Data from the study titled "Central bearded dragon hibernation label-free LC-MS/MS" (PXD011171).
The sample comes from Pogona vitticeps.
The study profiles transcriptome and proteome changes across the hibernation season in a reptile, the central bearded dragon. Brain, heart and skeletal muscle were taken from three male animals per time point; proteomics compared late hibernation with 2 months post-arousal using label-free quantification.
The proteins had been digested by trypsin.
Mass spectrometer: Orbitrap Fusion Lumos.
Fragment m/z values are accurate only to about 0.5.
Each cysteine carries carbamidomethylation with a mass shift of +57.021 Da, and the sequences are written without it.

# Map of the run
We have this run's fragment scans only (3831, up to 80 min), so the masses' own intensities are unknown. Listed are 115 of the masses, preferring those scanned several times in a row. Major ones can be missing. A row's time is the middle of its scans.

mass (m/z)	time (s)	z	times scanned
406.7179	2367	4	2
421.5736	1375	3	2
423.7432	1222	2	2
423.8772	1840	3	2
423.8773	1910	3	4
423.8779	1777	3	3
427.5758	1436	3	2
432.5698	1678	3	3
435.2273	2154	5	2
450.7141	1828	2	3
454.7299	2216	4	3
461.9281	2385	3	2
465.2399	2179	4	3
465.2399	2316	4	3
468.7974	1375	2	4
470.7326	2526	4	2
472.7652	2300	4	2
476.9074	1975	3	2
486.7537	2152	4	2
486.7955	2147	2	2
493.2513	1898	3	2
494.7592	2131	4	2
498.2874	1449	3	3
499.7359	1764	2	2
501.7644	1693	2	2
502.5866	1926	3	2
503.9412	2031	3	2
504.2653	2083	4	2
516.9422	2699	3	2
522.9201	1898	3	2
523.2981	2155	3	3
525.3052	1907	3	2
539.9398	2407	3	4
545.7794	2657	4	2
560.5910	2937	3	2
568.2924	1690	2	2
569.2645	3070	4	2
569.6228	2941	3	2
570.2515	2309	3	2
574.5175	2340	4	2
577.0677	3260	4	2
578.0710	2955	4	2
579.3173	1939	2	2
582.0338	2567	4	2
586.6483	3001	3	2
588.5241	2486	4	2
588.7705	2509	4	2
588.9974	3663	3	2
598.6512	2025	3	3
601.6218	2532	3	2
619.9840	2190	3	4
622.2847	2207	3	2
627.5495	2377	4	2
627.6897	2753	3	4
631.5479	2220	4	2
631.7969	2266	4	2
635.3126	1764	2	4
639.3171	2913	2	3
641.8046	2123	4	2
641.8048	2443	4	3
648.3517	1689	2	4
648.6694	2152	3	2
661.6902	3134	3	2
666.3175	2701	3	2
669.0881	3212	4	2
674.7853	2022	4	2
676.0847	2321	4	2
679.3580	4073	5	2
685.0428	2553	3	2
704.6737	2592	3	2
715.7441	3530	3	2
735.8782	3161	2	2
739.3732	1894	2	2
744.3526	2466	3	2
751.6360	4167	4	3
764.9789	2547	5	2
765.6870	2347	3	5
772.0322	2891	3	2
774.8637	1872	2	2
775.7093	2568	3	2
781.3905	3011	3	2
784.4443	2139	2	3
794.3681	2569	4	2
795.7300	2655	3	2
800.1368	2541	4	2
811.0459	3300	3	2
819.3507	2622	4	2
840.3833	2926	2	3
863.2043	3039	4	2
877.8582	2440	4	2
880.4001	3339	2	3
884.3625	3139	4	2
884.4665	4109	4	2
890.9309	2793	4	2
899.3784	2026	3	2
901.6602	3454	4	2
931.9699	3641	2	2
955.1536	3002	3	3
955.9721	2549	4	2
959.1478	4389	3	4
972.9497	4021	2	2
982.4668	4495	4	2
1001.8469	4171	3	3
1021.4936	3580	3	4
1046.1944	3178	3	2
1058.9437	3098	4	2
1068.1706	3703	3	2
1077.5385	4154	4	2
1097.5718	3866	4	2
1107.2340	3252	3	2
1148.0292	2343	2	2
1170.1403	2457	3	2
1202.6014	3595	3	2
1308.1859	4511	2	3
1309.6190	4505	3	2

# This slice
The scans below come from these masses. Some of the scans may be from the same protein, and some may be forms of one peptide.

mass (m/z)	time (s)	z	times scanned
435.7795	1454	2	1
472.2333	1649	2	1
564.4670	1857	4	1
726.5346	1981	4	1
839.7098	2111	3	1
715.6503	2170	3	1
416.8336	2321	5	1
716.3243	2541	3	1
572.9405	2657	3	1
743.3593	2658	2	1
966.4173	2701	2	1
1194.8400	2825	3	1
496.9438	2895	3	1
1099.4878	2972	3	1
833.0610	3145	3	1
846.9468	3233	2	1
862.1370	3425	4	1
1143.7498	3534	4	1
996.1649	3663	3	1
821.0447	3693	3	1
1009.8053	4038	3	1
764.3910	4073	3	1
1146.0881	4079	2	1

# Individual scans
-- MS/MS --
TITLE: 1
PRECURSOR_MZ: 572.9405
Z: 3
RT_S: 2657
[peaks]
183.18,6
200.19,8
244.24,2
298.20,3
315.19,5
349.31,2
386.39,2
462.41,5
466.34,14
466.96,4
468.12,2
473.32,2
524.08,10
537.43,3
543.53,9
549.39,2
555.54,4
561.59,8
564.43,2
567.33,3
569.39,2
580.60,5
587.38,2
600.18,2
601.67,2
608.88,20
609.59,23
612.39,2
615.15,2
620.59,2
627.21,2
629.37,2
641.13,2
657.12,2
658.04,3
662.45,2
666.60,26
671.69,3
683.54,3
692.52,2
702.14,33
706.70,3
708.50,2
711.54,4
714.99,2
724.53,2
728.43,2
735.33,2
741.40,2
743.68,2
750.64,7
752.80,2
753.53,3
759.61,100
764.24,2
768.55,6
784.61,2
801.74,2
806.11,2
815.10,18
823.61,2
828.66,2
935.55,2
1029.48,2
Suggested sequence: AQDADGLDCAAGAIRGR 99%
What each peak is: b2-NH3 at 183.18; b2 at 200.19; b3-NH3 at 298.20; b3 at 315.19; y9 2+ at 466.34; y10 2+ at 524.08; y16-H2O 3+ at 543.53; b12-H2O 2+ at 564.43; y11 2+ at 580.60; y12 2+ or b13 2+ at 608.88; y6-NH3 at 612.39; y6 at 629.37; y13 2+ at 666.60; y7-NH3 at 683.54; y14 2+ at 702.14; y15 2+ at 759.61

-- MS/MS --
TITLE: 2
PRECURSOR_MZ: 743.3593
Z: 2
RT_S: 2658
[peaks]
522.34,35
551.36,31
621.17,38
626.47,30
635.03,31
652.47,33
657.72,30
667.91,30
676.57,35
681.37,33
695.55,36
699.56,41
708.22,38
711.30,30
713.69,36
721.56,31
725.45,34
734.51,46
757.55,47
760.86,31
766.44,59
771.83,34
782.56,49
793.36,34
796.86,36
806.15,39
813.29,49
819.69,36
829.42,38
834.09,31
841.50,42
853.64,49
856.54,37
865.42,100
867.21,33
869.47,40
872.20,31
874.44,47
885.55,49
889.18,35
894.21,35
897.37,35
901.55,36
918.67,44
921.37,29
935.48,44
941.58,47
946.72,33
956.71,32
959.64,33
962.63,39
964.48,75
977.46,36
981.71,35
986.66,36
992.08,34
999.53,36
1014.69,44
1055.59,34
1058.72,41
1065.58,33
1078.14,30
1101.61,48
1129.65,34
Suggested sequence: GLDVHVVADACSSR 90%
What each peak is: b5 at 522.34; parent-H2O 2+ at 734.51; y7 at 766.44; y8 at 865.42; y9 at 964.48; b10 at 977.46; y10 at 1101.61

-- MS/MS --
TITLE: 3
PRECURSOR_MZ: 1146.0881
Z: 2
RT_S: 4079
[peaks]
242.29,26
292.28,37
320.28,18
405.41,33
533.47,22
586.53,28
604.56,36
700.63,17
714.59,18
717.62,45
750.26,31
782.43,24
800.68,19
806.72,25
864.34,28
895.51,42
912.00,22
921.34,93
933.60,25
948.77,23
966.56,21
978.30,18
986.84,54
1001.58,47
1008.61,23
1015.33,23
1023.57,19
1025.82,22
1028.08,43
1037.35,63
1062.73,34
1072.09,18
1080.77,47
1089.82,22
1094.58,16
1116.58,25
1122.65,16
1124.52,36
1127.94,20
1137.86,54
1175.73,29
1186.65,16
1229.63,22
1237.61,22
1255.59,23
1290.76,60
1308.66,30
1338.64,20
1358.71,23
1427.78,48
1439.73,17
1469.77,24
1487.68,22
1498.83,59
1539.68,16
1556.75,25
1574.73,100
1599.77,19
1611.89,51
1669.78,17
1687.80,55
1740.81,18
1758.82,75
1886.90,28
Suggested sequence: LKYKAISEELDHALNDMTSI 99%
What each peak is: b2 at 242.29; y3 at 320.28; b3 at 405.41; b4 at 533.47; b5-H2O at 586.53; b5 at 604.56; b6-NH3 at 700.63; b12 2+ at 714.59; b6 at 717.62; b14 2+ at 806.72; y8 at 864.34; b8 at 933.60; b17 2+ at 986.84; y9 at 1001.58; y18 2+ at 1025.82; b18 2+ at 1037.35; b9 at 1062.73; b19 2+ or y19-H2O 2+ at 1080.77; y19 2+ at 1089.82; y10 at 1116.58; b10 at 1175.73; y11 at 1229.63; b11 at 1290.76; y12 at 1358.71; b12 at 1427.78; y13-H2O at 1469.77; y13 at 1487.68; b13 at 1498.83; y14-H2O at 1556.75; y14 at 1574.73; b14 at 1611.89; y15-H2O at 1669.78; y15 at 1687.80; y16-H2O at 1740.81; y16 at 1758.82; y17 at 1886.90

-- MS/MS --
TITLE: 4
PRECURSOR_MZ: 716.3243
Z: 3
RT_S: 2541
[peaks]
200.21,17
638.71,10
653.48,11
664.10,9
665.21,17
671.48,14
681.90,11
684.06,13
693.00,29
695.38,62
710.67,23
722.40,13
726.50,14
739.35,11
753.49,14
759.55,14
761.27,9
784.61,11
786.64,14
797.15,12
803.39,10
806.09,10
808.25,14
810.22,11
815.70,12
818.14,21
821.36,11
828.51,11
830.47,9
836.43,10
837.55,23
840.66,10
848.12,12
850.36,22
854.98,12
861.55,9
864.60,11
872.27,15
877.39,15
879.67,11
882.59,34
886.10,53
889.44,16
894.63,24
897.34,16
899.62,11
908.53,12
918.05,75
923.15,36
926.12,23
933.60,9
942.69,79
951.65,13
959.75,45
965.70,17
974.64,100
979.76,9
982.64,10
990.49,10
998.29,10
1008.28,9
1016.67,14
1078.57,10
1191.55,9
Suggested sequence: AKLAEQAERYDDMATCM[Oxidation]K 85% / AKLAEQAERYDDM[Oxidation]ATCMK 15%
The fragments leave the site open.
What each peak is (best match): b2 at 200.21; b11 2+ at 638.71; b7-NH3 or b12 2+ at 695.38; parent-H2O 3+ at 710.67; y6-H2O at 739.35; b13 2+ at 761.27; b14 2+ at 797.15; y13 2+ at 818.14; y7 at 872.27; y14 2+ at 882.59; y15 2+ at 918.05; y16 2+ at 974.64

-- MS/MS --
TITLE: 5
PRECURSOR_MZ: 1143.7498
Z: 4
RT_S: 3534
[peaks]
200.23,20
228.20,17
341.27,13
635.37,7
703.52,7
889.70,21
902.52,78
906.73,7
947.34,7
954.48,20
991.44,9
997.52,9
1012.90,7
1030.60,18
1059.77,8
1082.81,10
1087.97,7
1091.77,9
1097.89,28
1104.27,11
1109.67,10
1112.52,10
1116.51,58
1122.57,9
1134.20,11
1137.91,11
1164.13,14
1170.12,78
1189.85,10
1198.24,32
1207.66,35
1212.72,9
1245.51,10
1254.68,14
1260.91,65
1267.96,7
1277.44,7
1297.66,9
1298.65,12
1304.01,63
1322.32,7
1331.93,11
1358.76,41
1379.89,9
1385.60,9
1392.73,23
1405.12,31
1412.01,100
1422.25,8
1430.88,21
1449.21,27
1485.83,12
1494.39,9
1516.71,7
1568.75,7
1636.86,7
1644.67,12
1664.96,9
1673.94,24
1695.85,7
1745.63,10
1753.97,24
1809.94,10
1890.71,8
Suggested sequence: NLIGTYMCICGPGFQPRPDGEGCVDENECQSKPGLCENGR 99%
What each peak is: a2 at 200.23; b2 at 228.20; b3 at 341.27; y5 at 635.37; y12 2+ at 703.52; y15 2+ at 889.70; y8 at 902.52; y16 2+ at 947.34; y25 3+ at 954.48; y9 at 1030.60; y30 3+ at 1116.51; y21 2+ at 1198.24; y32 3+ at 1207.66; y11 at 1245.51; y33 3+ at 1260.91; y23 2+ at 1304.01; b24-H2O 2+ at 1331.93; y35 3+ at 1358.76; y36 3+ at 1392.73; y25 2+ at 1430.88; y38 3+ at 1449.21; y26-H2O 2+ at 1485.83; y13-H2O at 1516.71; y30 2+ at 1673.94; b15-NH3 at 1695.85; y31 2+ at 1753.97; b16 at 1809.94; y33 2+ at 1890.71

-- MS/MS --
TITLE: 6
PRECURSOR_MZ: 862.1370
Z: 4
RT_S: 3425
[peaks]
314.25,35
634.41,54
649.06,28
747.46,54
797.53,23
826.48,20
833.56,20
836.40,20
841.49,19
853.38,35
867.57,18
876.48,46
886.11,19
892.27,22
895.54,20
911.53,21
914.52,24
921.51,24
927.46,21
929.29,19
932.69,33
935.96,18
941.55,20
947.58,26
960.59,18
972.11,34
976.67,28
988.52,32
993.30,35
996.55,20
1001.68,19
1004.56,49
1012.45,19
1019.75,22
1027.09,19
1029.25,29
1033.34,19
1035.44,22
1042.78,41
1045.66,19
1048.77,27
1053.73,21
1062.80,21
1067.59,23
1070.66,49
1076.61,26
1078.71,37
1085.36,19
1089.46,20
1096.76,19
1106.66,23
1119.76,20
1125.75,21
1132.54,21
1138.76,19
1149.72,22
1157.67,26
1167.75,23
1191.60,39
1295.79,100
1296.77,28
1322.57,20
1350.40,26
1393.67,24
Suggested sequence: LAEQAERYDDMATCMKAVTEQGAELSNEER 99%
What each peak is: b3 at 314.25; y5 at 634.41; y6 at 747.46; y7 at 876.48; y8 at 947.58; y17 2+ at 976.67; b17 2+ at 993.30; y9 at 1004.56; y18 2+ at 1027.09; b18 2+ at 1042.78; y19-H2O 2+ at 1053.73; y19 2+ at 1062.80; b9 at 1076.61; y10 at 1132.54; b20 2+ at 1157.67; b10 at 1191.60; b11 at 1322.57; b24 2+ at 1350.40; b12 at 1393.67

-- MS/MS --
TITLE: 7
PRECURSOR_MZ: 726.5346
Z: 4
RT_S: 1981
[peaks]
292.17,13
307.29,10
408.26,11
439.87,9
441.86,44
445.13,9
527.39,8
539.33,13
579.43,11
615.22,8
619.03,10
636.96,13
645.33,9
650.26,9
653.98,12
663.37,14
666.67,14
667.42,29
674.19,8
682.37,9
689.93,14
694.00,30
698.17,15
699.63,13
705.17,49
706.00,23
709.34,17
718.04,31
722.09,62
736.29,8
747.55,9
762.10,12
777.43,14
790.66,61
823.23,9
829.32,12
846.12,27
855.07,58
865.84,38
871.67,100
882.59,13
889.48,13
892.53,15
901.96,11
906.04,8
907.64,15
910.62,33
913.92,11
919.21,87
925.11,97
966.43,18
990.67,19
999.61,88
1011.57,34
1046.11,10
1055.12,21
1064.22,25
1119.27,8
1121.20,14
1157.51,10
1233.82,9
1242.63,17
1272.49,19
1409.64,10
Suggested sequence: MCKDQNECEEGIHDCDSKQMTCK 99%
What each peak is: b2 at 292.17; y2 at 307.29; y3 at 408.26; y7 2+ at 441.86; y13 3+ at 527.39; y4 at 539.33; y9 2+ at 579.43; y10 2+ at 636.96; b5-H2O at 645.33; y5-NH3 at 650.26; b5 at 663.37; y5 at 667.42; b11-H2O 2+ at 682.37; y11 2+ at 705.17; parent-H2O 4+ at 722.09; y12 2+ at 762.10; b6 or y6-H2O at 777.43; y13 2+ or y19 3+ at 790.66; y14 2+ at 855.07; y21 3+ at 871.67; y7 at 882.59; y15 2+ at 919.21; y22 3+ at 925.11; y16 2+ at 999.61; b16 2+ at 1011.57; b17-H2O 2+ at 1046.11; b17 2+ or y17-H2O 2+ at 1055.12; y17 2+ at 1064.22; b18 2+ at 1119.27; y18 2+ at 1121.20; y9 at 1157.51; y20 2+ at 1242.63; y10 at 1272.49; y11 at 1409.64

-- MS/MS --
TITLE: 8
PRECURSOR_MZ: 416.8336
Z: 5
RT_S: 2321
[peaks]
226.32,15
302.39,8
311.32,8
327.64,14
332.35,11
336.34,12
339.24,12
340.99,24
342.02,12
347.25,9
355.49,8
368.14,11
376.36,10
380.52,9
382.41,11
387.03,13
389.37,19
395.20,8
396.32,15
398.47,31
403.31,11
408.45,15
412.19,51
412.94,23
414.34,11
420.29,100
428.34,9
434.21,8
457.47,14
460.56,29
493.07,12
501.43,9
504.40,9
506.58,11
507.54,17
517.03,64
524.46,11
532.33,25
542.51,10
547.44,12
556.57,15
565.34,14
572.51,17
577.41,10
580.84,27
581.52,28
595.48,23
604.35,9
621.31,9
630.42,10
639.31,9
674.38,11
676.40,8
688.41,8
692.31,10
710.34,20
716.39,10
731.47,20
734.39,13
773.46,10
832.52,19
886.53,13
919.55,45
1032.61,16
Suggested sequence: unassigned

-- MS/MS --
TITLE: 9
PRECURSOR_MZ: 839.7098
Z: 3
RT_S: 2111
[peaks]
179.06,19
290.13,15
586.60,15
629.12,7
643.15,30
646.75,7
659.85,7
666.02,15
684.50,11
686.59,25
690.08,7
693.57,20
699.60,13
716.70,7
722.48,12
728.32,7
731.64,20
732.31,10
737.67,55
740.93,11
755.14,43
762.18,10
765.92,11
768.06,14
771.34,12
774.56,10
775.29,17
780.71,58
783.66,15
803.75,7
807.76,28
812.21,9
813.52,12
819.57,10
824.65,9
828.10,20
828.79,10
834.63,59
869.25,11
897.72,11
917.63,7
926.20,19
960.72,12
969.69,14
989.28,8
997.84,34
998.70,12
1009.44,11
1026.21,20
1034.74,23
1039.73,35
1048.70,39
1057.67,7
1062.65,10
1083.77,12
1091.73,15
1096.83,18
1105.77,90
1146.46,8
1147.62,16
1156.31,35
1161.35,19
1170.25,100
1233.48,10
Suggested sequence: TDRRNEQTGLLSHGGGGGGSGTNEC 99%
What each peak is: y1 at 179.06; y2-H2O at 290.13; b10 2+ at 586.60; b5 or b11 2+ at 643.15; b20 3+ at 646.75; b12 2+ at 686.59; b22 3+ at 699.60; b23 3+ at 737.67; b13 2+ at 755.14; y23 3+ at 768.06; b14-H2O 2+ or b24-H2O 3+ at 774.56; b24 3+ at 780.71; b14 2+ at 783.66; b15 2+ at 812.21; b17 2+ at 869.25; b18 2+ at 897.72; b19 2+ at 926.20; b20 2+ at 969.69; b21 2+ at 997.84; y12 at 1009.44; b22-H2O 2+ at 1039.73; b22 2+ at 1048.70; b23 2+ at 1105.77; y13 at 1146.46; b24 2+ at 1170.25; y14 at 1233.48

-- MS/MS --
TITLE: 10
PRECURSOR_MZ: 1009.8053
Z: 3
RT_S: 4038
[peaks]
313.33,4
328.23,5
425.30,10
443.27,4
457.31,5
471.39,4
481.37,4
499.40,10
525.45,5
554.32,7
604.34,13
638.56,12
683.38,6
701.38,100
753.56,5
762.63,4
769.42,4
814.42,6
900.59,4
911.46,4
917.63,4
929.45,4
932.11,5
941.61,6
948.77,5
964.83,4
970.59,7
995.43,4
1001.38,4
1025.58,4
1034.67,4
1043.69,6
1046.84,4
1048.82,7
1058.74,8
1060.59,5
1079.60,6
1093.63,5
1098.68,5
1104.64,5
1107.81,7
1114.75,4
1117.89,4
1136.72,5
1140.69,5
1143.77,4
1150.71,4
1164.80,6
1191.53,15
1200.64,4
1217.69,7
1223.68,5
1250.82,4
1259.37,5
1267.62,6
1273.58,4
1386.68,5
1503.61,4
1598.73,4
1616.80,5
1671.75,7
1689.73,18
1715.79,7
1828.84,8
Suggested sequence: EAKGLPVMDYYCFDPSKIVLPPDDEE 90%
What each peak is: b5-H2O at 481.37; b5 at 499.40; y5 at 604.34; y6-H2O at 683.38; y6 at 701.38; y7 at 814.42; b9 at 941.61; b19-H2O 2+ at 1098.68; b10 at 1104.64; b19 2+ at 1107.81; y10-H2O at 1136.72; y11-H2O at 1223.68; b11 at 1267.62; b14 at 1689.73

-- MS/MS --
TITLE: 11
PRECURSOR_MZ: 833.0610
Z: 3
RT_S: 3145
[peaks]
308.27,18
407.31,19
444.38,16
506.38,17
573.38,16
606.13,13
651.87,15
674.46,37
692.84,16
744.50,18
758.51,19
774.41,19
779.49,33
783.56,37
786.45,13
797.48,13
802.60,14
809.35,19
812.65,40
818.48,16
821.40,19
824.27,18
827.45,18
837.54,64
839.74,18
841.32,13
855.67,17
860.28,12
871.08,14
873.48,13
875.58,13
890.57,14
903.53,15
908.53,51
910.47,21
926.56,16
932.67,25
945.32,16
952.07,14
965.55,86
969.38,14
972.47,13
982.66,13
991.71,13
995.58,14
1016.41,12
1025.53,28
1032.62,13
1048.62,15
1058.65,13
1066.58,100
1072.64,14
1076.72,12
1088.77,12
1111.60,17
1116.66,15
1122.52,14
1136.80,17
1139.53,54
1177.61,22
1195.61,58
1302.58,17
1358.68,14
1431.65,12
Suggested sequence: VAHVVSGEMDNYETGAYTEGVLR 99%
What each peak is: b3 at 308.27; b4 at 407.31; y4 at 444.38; b5 at 506.38; y5 at 573.38; b12 2+ at 651.87; y6 at 674.46; b8 at 779.49; parent-H2O 3+ at 827.45; y7 at 837.54; y15 2+ at 860.28; y8-H2O at 890.57; b17-H2O 2+ at 903.53; y8 at 908.53; b9 at 910.47; y9 at 965.55; b10 at 1025.53; y10-H2O at 1048.62; y10 at 1066.58; b11 at 1139.53; y11-H2O at 1177.61; y11 at 1195.61; b12 at 1302.58; y12 at 1358.68; b13 at 1431.65

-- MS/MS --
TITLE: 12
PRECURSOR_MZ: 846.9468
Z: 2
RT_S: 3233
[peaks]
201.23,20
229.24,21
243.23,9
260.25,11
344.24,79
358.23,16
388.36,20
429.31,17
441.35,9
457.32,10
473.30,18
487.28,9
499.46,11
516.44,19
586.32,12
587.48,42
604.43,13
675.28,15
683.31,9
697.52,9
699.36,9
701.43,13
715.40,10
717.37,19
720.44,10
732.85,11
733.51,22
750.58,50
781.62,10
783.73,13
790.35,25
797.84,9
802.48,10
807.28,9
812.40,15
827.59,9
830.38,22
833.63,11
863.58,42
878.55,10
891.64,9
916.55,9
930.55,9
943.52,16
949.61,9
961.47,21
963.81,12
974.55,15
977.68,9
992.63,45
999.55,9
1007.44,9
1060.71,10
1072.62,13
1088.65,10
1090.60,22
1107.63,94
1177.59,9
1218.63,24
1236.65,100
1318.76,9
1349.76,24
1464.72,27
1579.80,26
Suggested sequence: IDDLEDELYAQKLK 90%
What each peak is: a2 at 201.23; b2 at 229.24; y2-NH3 at 243.23; y2 at 260.25; b3 at 344.24; y3 at 388.36; a4 at 429.31; b4 at 457.32; y4-NH3 at 499.46; y4 at 516.44; b5 at 586.32; y5 at 587.48; b6-H2O at 683.31; b6 at 701.43; b12 2+ at 717.37; y12 2+ at 732.85; y6-NH3 at 733.51; y6 at 750.58; y13 2+ at 790.35; b7-H2O at 812.40; b7 at 830.38; y7 at 863.58; b8 at 943.52; y8 at 992.63; y9-NH3 at 1090.60; y9 at 1107.63; b10 at 1177.59; y10 at 1236.65; y11 at 1349.76; y12 at 1464.72; y13 at 1579.80

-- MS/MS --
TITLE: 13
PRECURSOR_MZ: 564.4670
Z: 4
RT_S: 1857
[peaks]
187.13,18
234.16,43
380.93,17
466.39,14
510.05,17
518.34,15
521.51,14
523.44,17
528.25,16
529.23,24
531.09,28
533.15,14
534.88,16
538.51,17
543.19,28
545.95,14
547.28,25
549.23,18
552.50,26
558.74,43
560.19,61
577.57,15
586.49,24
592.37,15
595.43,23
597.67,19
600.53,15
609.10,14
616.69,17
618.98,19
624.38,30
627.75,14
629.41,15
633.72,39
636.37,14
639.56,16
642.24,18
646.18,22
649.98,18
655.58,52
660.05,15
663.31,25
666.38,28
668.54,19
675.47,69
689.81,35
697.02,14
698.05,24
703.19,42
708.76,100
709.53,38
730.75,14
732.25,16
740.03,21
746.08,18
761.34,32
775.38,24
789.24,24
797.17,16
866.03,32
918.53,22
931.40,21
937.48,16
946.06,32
Compared with scan 7, this peptide measures about 648.27 Da lighter. Recurring here: scan 7's b5. Moved by the same mass, divided by the ion's charge: that scan's y7 to 234.16 (y2 here), y10 to 624.38 (y5 here), y11 to 761.34 (y6 here), y14 2+ to 531.09 (y9 2+ here), y15 2+ to 595.43 (y10 2+ here).
Suggested sequence: MCKDQNECEEGIHDCDSK 99%
What each peak is: y2 at 234.16; y8 2+ at 466.39; y9 2+ at 531.09; parent-H2O 4+ at 560.19; y10 2+ at 595.43; y5 at 624.38; y16 3+ at 655.58; b5 at 663.31; y11 2+ at 675.47; y17 3+ at 708.76; y12 2+ at 740.03; y6 at 761.34; y13 2+ at 797.17; y15 2+ at 918.53; y8 at 931.40

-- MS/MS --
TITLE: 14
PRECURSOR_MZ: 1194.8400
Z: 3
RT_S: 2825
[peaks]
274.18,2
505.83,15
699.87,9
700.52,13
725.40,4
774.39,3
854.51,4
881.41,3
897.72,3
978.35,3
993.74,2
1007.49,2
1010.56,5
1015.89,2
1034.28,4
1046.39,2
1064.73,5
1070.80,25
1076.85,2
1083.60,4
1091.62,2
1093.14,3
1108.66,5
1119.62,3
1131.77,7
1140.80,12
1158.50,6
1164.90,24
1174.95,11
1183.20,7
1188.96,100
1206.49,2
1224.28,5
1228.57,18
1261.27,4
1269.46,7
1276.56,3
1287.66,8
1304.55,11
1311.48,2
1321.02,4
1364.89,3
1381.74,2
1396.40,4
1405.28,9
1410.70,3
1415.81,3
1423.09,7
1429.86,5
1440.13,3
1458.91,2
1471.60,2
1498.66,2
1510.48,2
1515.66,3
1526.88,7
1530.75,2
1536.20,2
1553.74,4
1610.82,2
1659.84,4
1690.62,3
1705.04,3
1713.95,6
Suggested sequence: CVDRNECQEIPNICSHGDCIDREGGYICR 90%
What each peak is: y8 2+ at 505.83; y11 2+ at 699.87; y6 at 725.40; b6 at 774.39; y8 at 1010.56; y18 2+ at 1091.62; b18 2+ at 1093.14; b19-NH3 2+ at 1164.90; parent-H2O 3+ at 1188.96; y21 2+ at 1261.27; a10 at 1276.56; b10 at 1304.55; y23 2+ at 1405.28; b23 2+ at 1429.86; b12-NH3 at 1498.66; b12 at 1515.66; y25 2+ at 1526.88; y13-NH3 at 1553.74

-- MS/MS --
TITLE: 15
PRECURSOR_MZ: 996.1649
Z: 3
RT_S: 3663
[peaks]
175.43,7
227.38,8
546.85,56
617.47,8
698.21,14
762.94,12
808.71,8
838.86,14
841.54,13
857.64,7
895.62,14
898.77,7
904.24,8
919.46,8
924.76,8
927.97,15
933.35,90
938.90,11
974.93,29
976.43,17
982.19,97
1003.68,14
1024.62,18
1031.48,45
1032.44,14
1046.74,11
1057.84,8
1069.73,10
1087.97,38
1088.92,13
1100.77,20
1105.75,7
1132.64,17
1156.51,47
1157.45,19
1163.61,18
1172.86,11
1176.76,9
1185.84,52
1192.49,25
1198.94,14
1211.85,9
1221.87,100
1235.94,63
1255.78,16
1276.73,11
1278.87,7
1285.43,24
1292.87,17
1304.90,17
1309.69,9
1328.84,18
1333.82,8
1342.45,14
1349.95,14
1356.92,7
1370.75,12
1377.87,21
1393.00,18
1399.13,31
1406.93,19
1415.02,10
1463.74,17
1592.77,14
Suggested sequence: TLFVRGLSEETTEETLRESFDGSVGAR 99%
What each peak is: y1 at 175.43; y13 2+ or b18 3+ at 698.21; b8-NH3 at 857.64; b16 2+ at 904.24; y17 2+ at 927.97; b17 2+ at 982.19; b9 at 1003.68; y10 at 1024.62; b18 2+ at 1046.74; y20 2+ at 1100.77; b10 at 1132.64; b20 2+ or y11-NH3 at 1163.61; y22-H2O 2+ at 1176.76; y22 2+ at 1185.84; y12-NH3 at 1276.73; b24-H2O 2+ at 1333.82; b26 2+ at 1406.93; b13 at 1463.74; b14 at 1592.77

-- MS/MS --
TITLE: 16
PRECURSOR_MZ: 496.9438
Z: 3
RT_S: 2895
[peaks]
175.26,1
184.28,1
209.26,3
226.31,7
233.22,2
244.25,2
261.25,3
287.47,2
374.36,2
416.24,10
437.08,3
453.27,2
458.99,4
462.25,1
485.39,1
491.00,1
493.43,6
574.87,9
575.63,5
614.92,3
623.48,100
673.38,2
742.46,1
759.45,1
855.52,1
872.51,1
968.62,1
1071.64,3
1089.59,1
Suggested sequence: no reliable match

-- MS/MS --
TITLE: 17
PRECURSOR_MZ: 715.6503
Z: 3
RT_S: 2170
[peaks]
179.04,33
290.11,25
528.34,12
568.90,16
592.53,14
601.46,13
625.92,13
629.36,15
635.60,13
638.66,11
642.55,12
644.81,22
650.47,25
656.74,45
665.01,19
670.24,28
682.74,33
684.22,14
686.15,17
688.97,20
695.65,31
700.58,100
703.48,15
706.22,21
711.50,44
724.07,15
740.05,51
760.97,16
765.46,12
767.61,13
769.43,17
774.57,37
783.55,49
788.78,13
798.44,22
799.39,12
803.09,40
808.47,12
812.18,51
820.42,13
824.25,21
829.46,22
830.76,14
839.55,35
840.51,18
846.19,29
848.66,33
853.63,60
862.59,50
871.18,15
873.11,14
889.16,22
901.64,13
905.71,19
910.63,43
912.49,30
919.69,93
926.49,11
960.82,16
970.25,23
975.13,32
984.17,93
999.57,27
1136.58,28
Compared with scan 9, the neutral mass is about 372.18 Da lighter. Recurring here: that scan's y1. Shifted by that mass, divided by the ion's charge: that scan's b13 2+ to 568.90 (b10 2+ here), b15 2+ to 625.92 (b12 2+ here), b17 2+ to 682.74 (b14 2+ here), b18 2+ to 711.50 (b15 2+ here), b19 2+ to 740.05 (b16 2+ here).
Suggested sequence: RNEQTGLLSHGGGGGGSGTNEC 99%
What each peak is: y1 at 179.04; y2-H2O at 290.11; b4 at 528.34; b10 2+ at 568.90; b12 2+ at 625.92; b5 at 629.36; b21 3+ at 656.74; b14 2+ at 682.74; b6 at 686.15; y7-H2O at 706.22; b15 2+ at 711.50; y7 at 724.07; b16 2+ at 740.05; b17-H2O 2+ at 774.57; b17 2+ at 783.55; b18-H2O 2+ at 803.09; b18 2+ at 812.18; b19-H2O 2+ at 853.63; b19 2+ at 862.59; b20-H2O 2+ at 910.63; b8 at 912.49; b20 2+ at 919.69; b21-H2O 2+ at 975.13; b21 2+ at 984.17; b9 at 999.57; b10 at 1136.58

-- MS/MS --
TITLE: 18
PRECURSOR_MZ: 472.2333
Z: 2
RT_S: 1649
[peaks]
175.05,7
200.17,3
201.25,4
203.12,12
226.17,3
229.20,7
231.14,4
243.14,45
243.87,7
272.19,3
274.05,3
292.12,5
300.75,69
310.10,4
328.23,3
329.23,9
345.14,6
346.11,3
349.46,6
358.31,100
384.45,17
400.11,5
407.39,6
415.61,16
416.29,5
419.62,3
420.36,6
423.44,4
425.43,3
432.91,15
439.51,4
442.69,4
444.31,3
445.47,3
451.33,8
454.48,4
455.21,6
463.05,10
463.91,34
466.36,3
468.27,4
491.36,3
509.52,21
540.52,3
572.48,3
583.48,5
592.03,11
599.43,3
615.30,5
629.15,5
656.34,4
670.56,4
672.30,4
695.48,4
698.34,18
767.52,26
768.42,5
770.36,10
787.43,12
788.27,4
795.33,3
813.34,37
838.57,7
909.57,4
Suggested sequence: GDKGPQGER 40% / EAGGDNKPR 20%
Different peptides fit this precursor.
What each peak is (best match): y1 at 175.05; b4 at 358.31; b5 at 455.21; parent-H2O 2+ at 463.05

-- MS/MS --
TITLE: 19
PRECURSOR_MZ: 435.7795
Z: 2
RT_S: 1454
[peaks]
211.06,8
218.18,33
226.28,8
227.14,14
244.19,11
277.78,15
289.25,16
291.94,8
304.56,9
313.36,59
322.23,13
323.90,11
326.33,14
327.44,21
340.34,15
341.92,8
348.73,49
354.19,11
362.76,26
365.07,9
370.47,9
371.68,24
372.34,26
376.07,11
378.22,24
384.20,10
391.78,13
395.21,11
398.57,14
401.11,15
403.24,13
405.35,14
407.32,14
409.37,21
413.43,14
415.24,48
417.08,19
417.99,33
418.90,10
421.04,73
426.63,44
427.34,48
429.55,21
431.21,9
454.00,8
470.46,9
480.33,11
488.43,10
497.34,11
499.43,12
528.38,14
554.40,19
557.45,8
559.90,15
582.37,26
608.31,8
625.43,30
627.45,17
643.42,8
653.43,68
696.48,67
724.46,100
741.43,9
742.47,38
Suggested sequence: KGKGKPGAK 30%
What each peak is: y2 at 218.18; parent-H2O 2+ at 426.63; b5 at 499.43; y6 at 557.45; b7 at 653.43; b8 at 724.46; y8 at 742.47

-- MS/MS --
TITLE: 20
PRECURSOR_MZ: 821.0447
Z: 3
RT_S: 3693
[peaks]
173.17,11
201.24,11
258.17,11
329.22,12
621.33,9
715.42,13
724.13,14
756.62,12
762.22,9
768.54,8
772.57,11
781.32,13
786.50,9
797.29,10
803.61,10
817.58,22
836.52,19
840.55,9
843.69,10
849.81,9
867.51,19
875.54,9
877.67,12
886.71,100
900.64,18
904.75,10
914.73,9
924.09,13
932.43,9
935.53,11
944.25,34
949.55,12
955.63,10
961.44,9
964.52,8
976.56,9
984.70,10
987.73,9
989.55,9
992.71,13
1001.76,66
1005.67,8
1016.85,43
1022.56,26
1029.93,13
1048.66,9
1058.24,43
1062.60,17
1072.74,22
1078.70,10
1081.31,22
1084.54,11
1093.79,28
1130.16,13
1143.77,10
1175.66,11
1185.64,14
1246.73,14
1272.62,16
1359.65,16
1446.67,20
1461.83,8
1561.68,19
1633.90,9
Suggested sequence: SSTALDDPLDSSSYWSKDLSMR 99%
What each peak is: b3-H2O at 258.17; b4-H2O at 329.22; y5 at 621.33; y12 2+ at 724.13; y13-H2O 2+ at 772.57; y13 2+ at 781.32; y7 at 836.52; y15 2+ at 886.71; y16 2+ at 944.25; y17 2+ at 1001.76; y8 at 1022.56; y18 2+ at 1058.24; b20 2+ at 1078.70; b11-H2O or y19-H2O 2+ at 1084.54; y19 2+ at 1093.79; y9 at 1185.64; y10 at 1272.62; y11 at 1359.65; y12 at 1446.67; y13 at 1561.68

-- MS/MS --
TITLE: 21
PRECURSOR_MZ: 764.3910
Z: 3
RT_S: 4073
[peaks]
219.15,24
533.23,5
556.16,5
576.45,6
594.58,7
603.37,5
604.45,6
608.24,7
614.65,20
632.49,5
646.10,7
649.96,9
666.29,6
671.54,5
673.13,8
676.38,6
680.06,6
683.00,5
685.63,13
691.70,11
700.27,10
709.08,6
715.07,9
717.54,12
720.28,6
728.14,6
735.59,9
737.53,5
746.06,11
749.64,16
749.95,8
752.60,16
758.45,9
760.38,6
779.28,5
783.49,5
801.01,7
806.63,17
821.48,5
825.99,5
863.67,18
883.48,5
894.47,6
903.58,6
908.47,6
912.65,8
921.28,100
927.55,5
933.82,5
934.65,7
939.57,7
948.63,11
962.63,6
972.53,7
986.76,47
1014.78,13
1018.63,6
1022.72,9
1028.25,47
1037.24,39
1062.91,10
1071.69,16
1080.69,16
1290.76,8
The same neutral mass as scan 3, in a different charge state and at about the same time. Shared peaks include scan 3's b4, b5, b6, b11, b14 2+, b17 2+ and b18 2+.
Suggested sequence: LKYKAISEELDHALNDMTSI 99%
What each peak is: y2 at 219.15; b4 at 533.23; b5 at 604.45; b16 3+ at 614.65; b11 2+ at 646.10; y12 2+ at 680.06; b6 at 717.54; y13-H2O 2+ at 735.59; b13 2+ at 749.95; parent-H2O 3+ at 758.45; b14 2+ at 806.63; b15 2+ at 863.67; b16 2+ at 921.28; b17 2+ at 986.76; b18-H2O 2+ at 1028.25; b18 2+ at 1037.24; b19-H2O 2+ at 1071.69; b19 2+ or y19-H2O 2+ at 1080.69; b11 at 1290.76

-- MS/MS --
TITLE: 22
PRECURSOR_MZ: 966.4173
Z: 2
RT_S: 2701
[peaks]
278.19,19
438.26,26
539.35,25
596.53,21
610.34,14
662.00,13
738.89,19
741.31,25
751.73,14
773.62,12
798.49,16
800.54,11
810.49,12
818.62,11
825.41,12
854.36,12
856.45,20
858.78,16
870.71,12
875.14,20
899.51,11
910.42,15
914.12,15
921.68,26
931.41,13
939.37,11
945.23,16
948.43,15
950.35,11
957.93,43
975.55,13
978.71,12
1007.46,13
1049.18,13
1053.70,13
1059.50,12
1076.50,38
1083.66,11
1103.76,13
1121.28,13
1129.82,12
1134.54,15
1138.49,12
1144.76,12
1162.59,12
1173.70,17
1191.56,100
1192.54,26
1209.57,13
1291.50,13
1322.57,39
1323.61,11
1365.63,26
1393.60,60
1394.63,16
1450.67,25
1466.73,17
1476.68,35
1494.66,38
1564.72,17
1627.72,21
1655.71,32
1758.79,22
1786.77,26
Compared with scan 6, this peptide measures about 1513.70 Da lighter. The peaks in common include that scan's b9, b10, b11 and b12.
Suggested sequence: LAEQAERYDDMATCMK 90%
What each peak is: y2 at 278.19; y3 at 438.26; y4 at 539.35; b10 2+ at 596.53; y5 at 610.34; b11 2+ at 662.00; y6 at 741.31; b7 at 798.49; y7 at 856.45; b9-NH3 at 1059.50; b9 at 1076.50; y9 at 1134.54; b10 at 1191.56; b10 isotope at 1192.54; b11 at 1322.57; b11 isotope at 1323.61; a12 at 1365.63; b12 at 1393.60; b12 isotope at 1394.63; b13-H2O at 1476.68; b13 at 1494.66

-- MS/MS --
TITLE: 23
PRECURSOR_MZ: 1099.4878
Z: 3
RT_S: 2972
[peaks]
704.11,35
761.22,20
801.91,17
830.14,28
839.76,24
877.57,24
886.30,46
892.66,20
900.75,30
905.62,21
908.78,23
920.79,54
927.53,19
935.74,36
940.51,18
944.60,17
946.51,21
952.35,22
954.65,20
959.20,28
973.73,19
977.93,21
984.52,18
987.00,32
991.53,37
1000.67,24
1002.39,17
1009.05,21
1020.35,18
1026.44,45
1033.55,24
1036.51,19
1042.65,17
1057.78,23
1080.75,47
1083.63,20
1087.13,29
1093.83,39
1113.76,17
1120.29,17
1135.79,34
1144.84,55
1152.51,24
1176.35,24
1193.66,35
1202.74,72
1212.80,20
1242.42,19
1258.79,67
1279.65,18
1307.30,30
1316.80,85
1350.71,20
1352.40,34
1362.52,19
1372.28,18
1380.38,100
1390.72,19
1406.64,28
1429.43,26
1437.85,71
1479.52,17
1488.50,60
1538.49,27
Suggested sequence: GYTTDGADIDECKVIHDVCRNGECINER 99%
What each peak is: y11 2+ at 704.11; y13 2+ at 830.14; y7 or y14-H2O 2+ at 877.57; y14 2+ at 886.30; y23 3+ at 920.79; y15 2+ at 935.74; y8 at 991.53; y26 3+ at 1026.44; parent-H2O 3+ at 1093.83; y18 2+ at 1144.84; y20 2+ at 1258.79; y23 2+ at 1380.38; y11 at 1406.64; y24 2+ at 1437.85; y25 2+ at 1488.50

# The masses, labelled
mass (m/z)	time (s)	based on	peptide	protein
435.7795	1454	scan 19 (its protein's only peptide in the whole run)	KGKGKPGAK (only a guess)	DRC9, if the peptide is right (rests on one peptide)
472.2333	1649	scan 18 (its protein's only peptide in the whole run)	GDKGPQGER (only a guess)	COL1A2, if the peptide is right (rests on one peptide)
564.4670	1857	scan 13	MCKDQNECEEGIHDCDSK	FBN1
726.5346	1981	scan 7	MCKDQNECEEGIHDCDSKQMTCK	FBN1
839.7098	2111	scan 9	TDRRNEQTGLLSHGGGGGGSGTNEC	BCAM
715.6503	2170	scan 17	RNEQTGLLSHGGGGGGSGTNEC	BCAM
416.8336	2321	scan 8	unknown	-
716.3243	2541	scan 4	AKLAEQAERYDDMATCM[Oxidation]K (site uncertain)	YWHAQ
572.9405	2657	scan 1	AQDADGLDCAAGAIRGR	CTNNA3
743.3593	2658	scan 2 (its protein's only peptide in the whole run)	GLDVHVVADACSSR	ISOC2 (rests on one peptide)
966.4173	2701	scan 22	LAEQAERYDDMATCMK	YWHAQ
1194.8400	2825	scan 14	CVDRNECQEIPNICSHGDCIDREGGYICR	FBN1
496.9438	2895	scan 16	unknown	-
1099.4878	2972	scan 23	GYTTDGADIDECKVIHDVCRNGECINER	FBN1
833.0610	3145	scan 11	VAHVVSGEMDNYETGAYTEGVLR	CTNNA3
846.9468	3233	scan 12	IDDLEDELYAQKLK	TPM1
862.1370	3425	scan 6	LAEQAERYDDMATCMKAVTEQGAELSNEER	YWHAQ
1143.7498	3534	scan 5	NLIGTYMCICGPGFQPRPDGEGCVDENECQSKPGLCENGR	FBN1
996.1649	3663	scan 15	TLFVRGLSEETTEETLRESFDGSVGAR	NCL
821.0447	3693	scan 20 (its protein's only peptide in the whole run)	SSTALDDPLDSSSYWSKDLSMR	SUN2 (rests on one peptide)
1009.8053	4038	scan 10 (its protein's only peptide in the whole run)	EAKGLPVMDYYCFDPSKIVLPPDDEE	NDUFB11 (rests on one peptide)
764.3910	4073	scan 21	LKYKAISEELDHALNDMTSI	TPM1
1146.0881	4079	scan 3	LKYKAISEELDHALNDMTSI	TPM1

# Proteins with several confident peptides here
- Scans 1 and 11: 2 peptides of Catenin alpha-3 isoform X1 (CTNNA3, A0ABM5G0V6). These scans cover residues 528-544 and 548-570 of its 896 residues.
- Scans 3, 12 and 21: 2 peptides of Tropomyosin alpha-1 chain isoform X22 (TPM1, A0ABM5EYB5). These scans cover residues 253-284 of its 334 residues.
- Scans 4, 6 and 22: 3 peptides of 14-3-3 protein theta (YWHAQ, A0ABM5GIT4). These scans cover residues 10-41 of its 245 residues.
- Scans 5, 7, 13, 14 and 23: 5 peptides of Fibrillin-1 isoform X1 (FBN1, A0ABM5EYF8). These scans cover residues 1896-1924, 2293-2355 and 2444-2471 of its 2921 residues.
- Scans 9 and 17: 2 peptides of Basal cell adhesion molecule (BCAM, A0ABM5ETE6). These scans cover residues 609-633 of its 633 residues.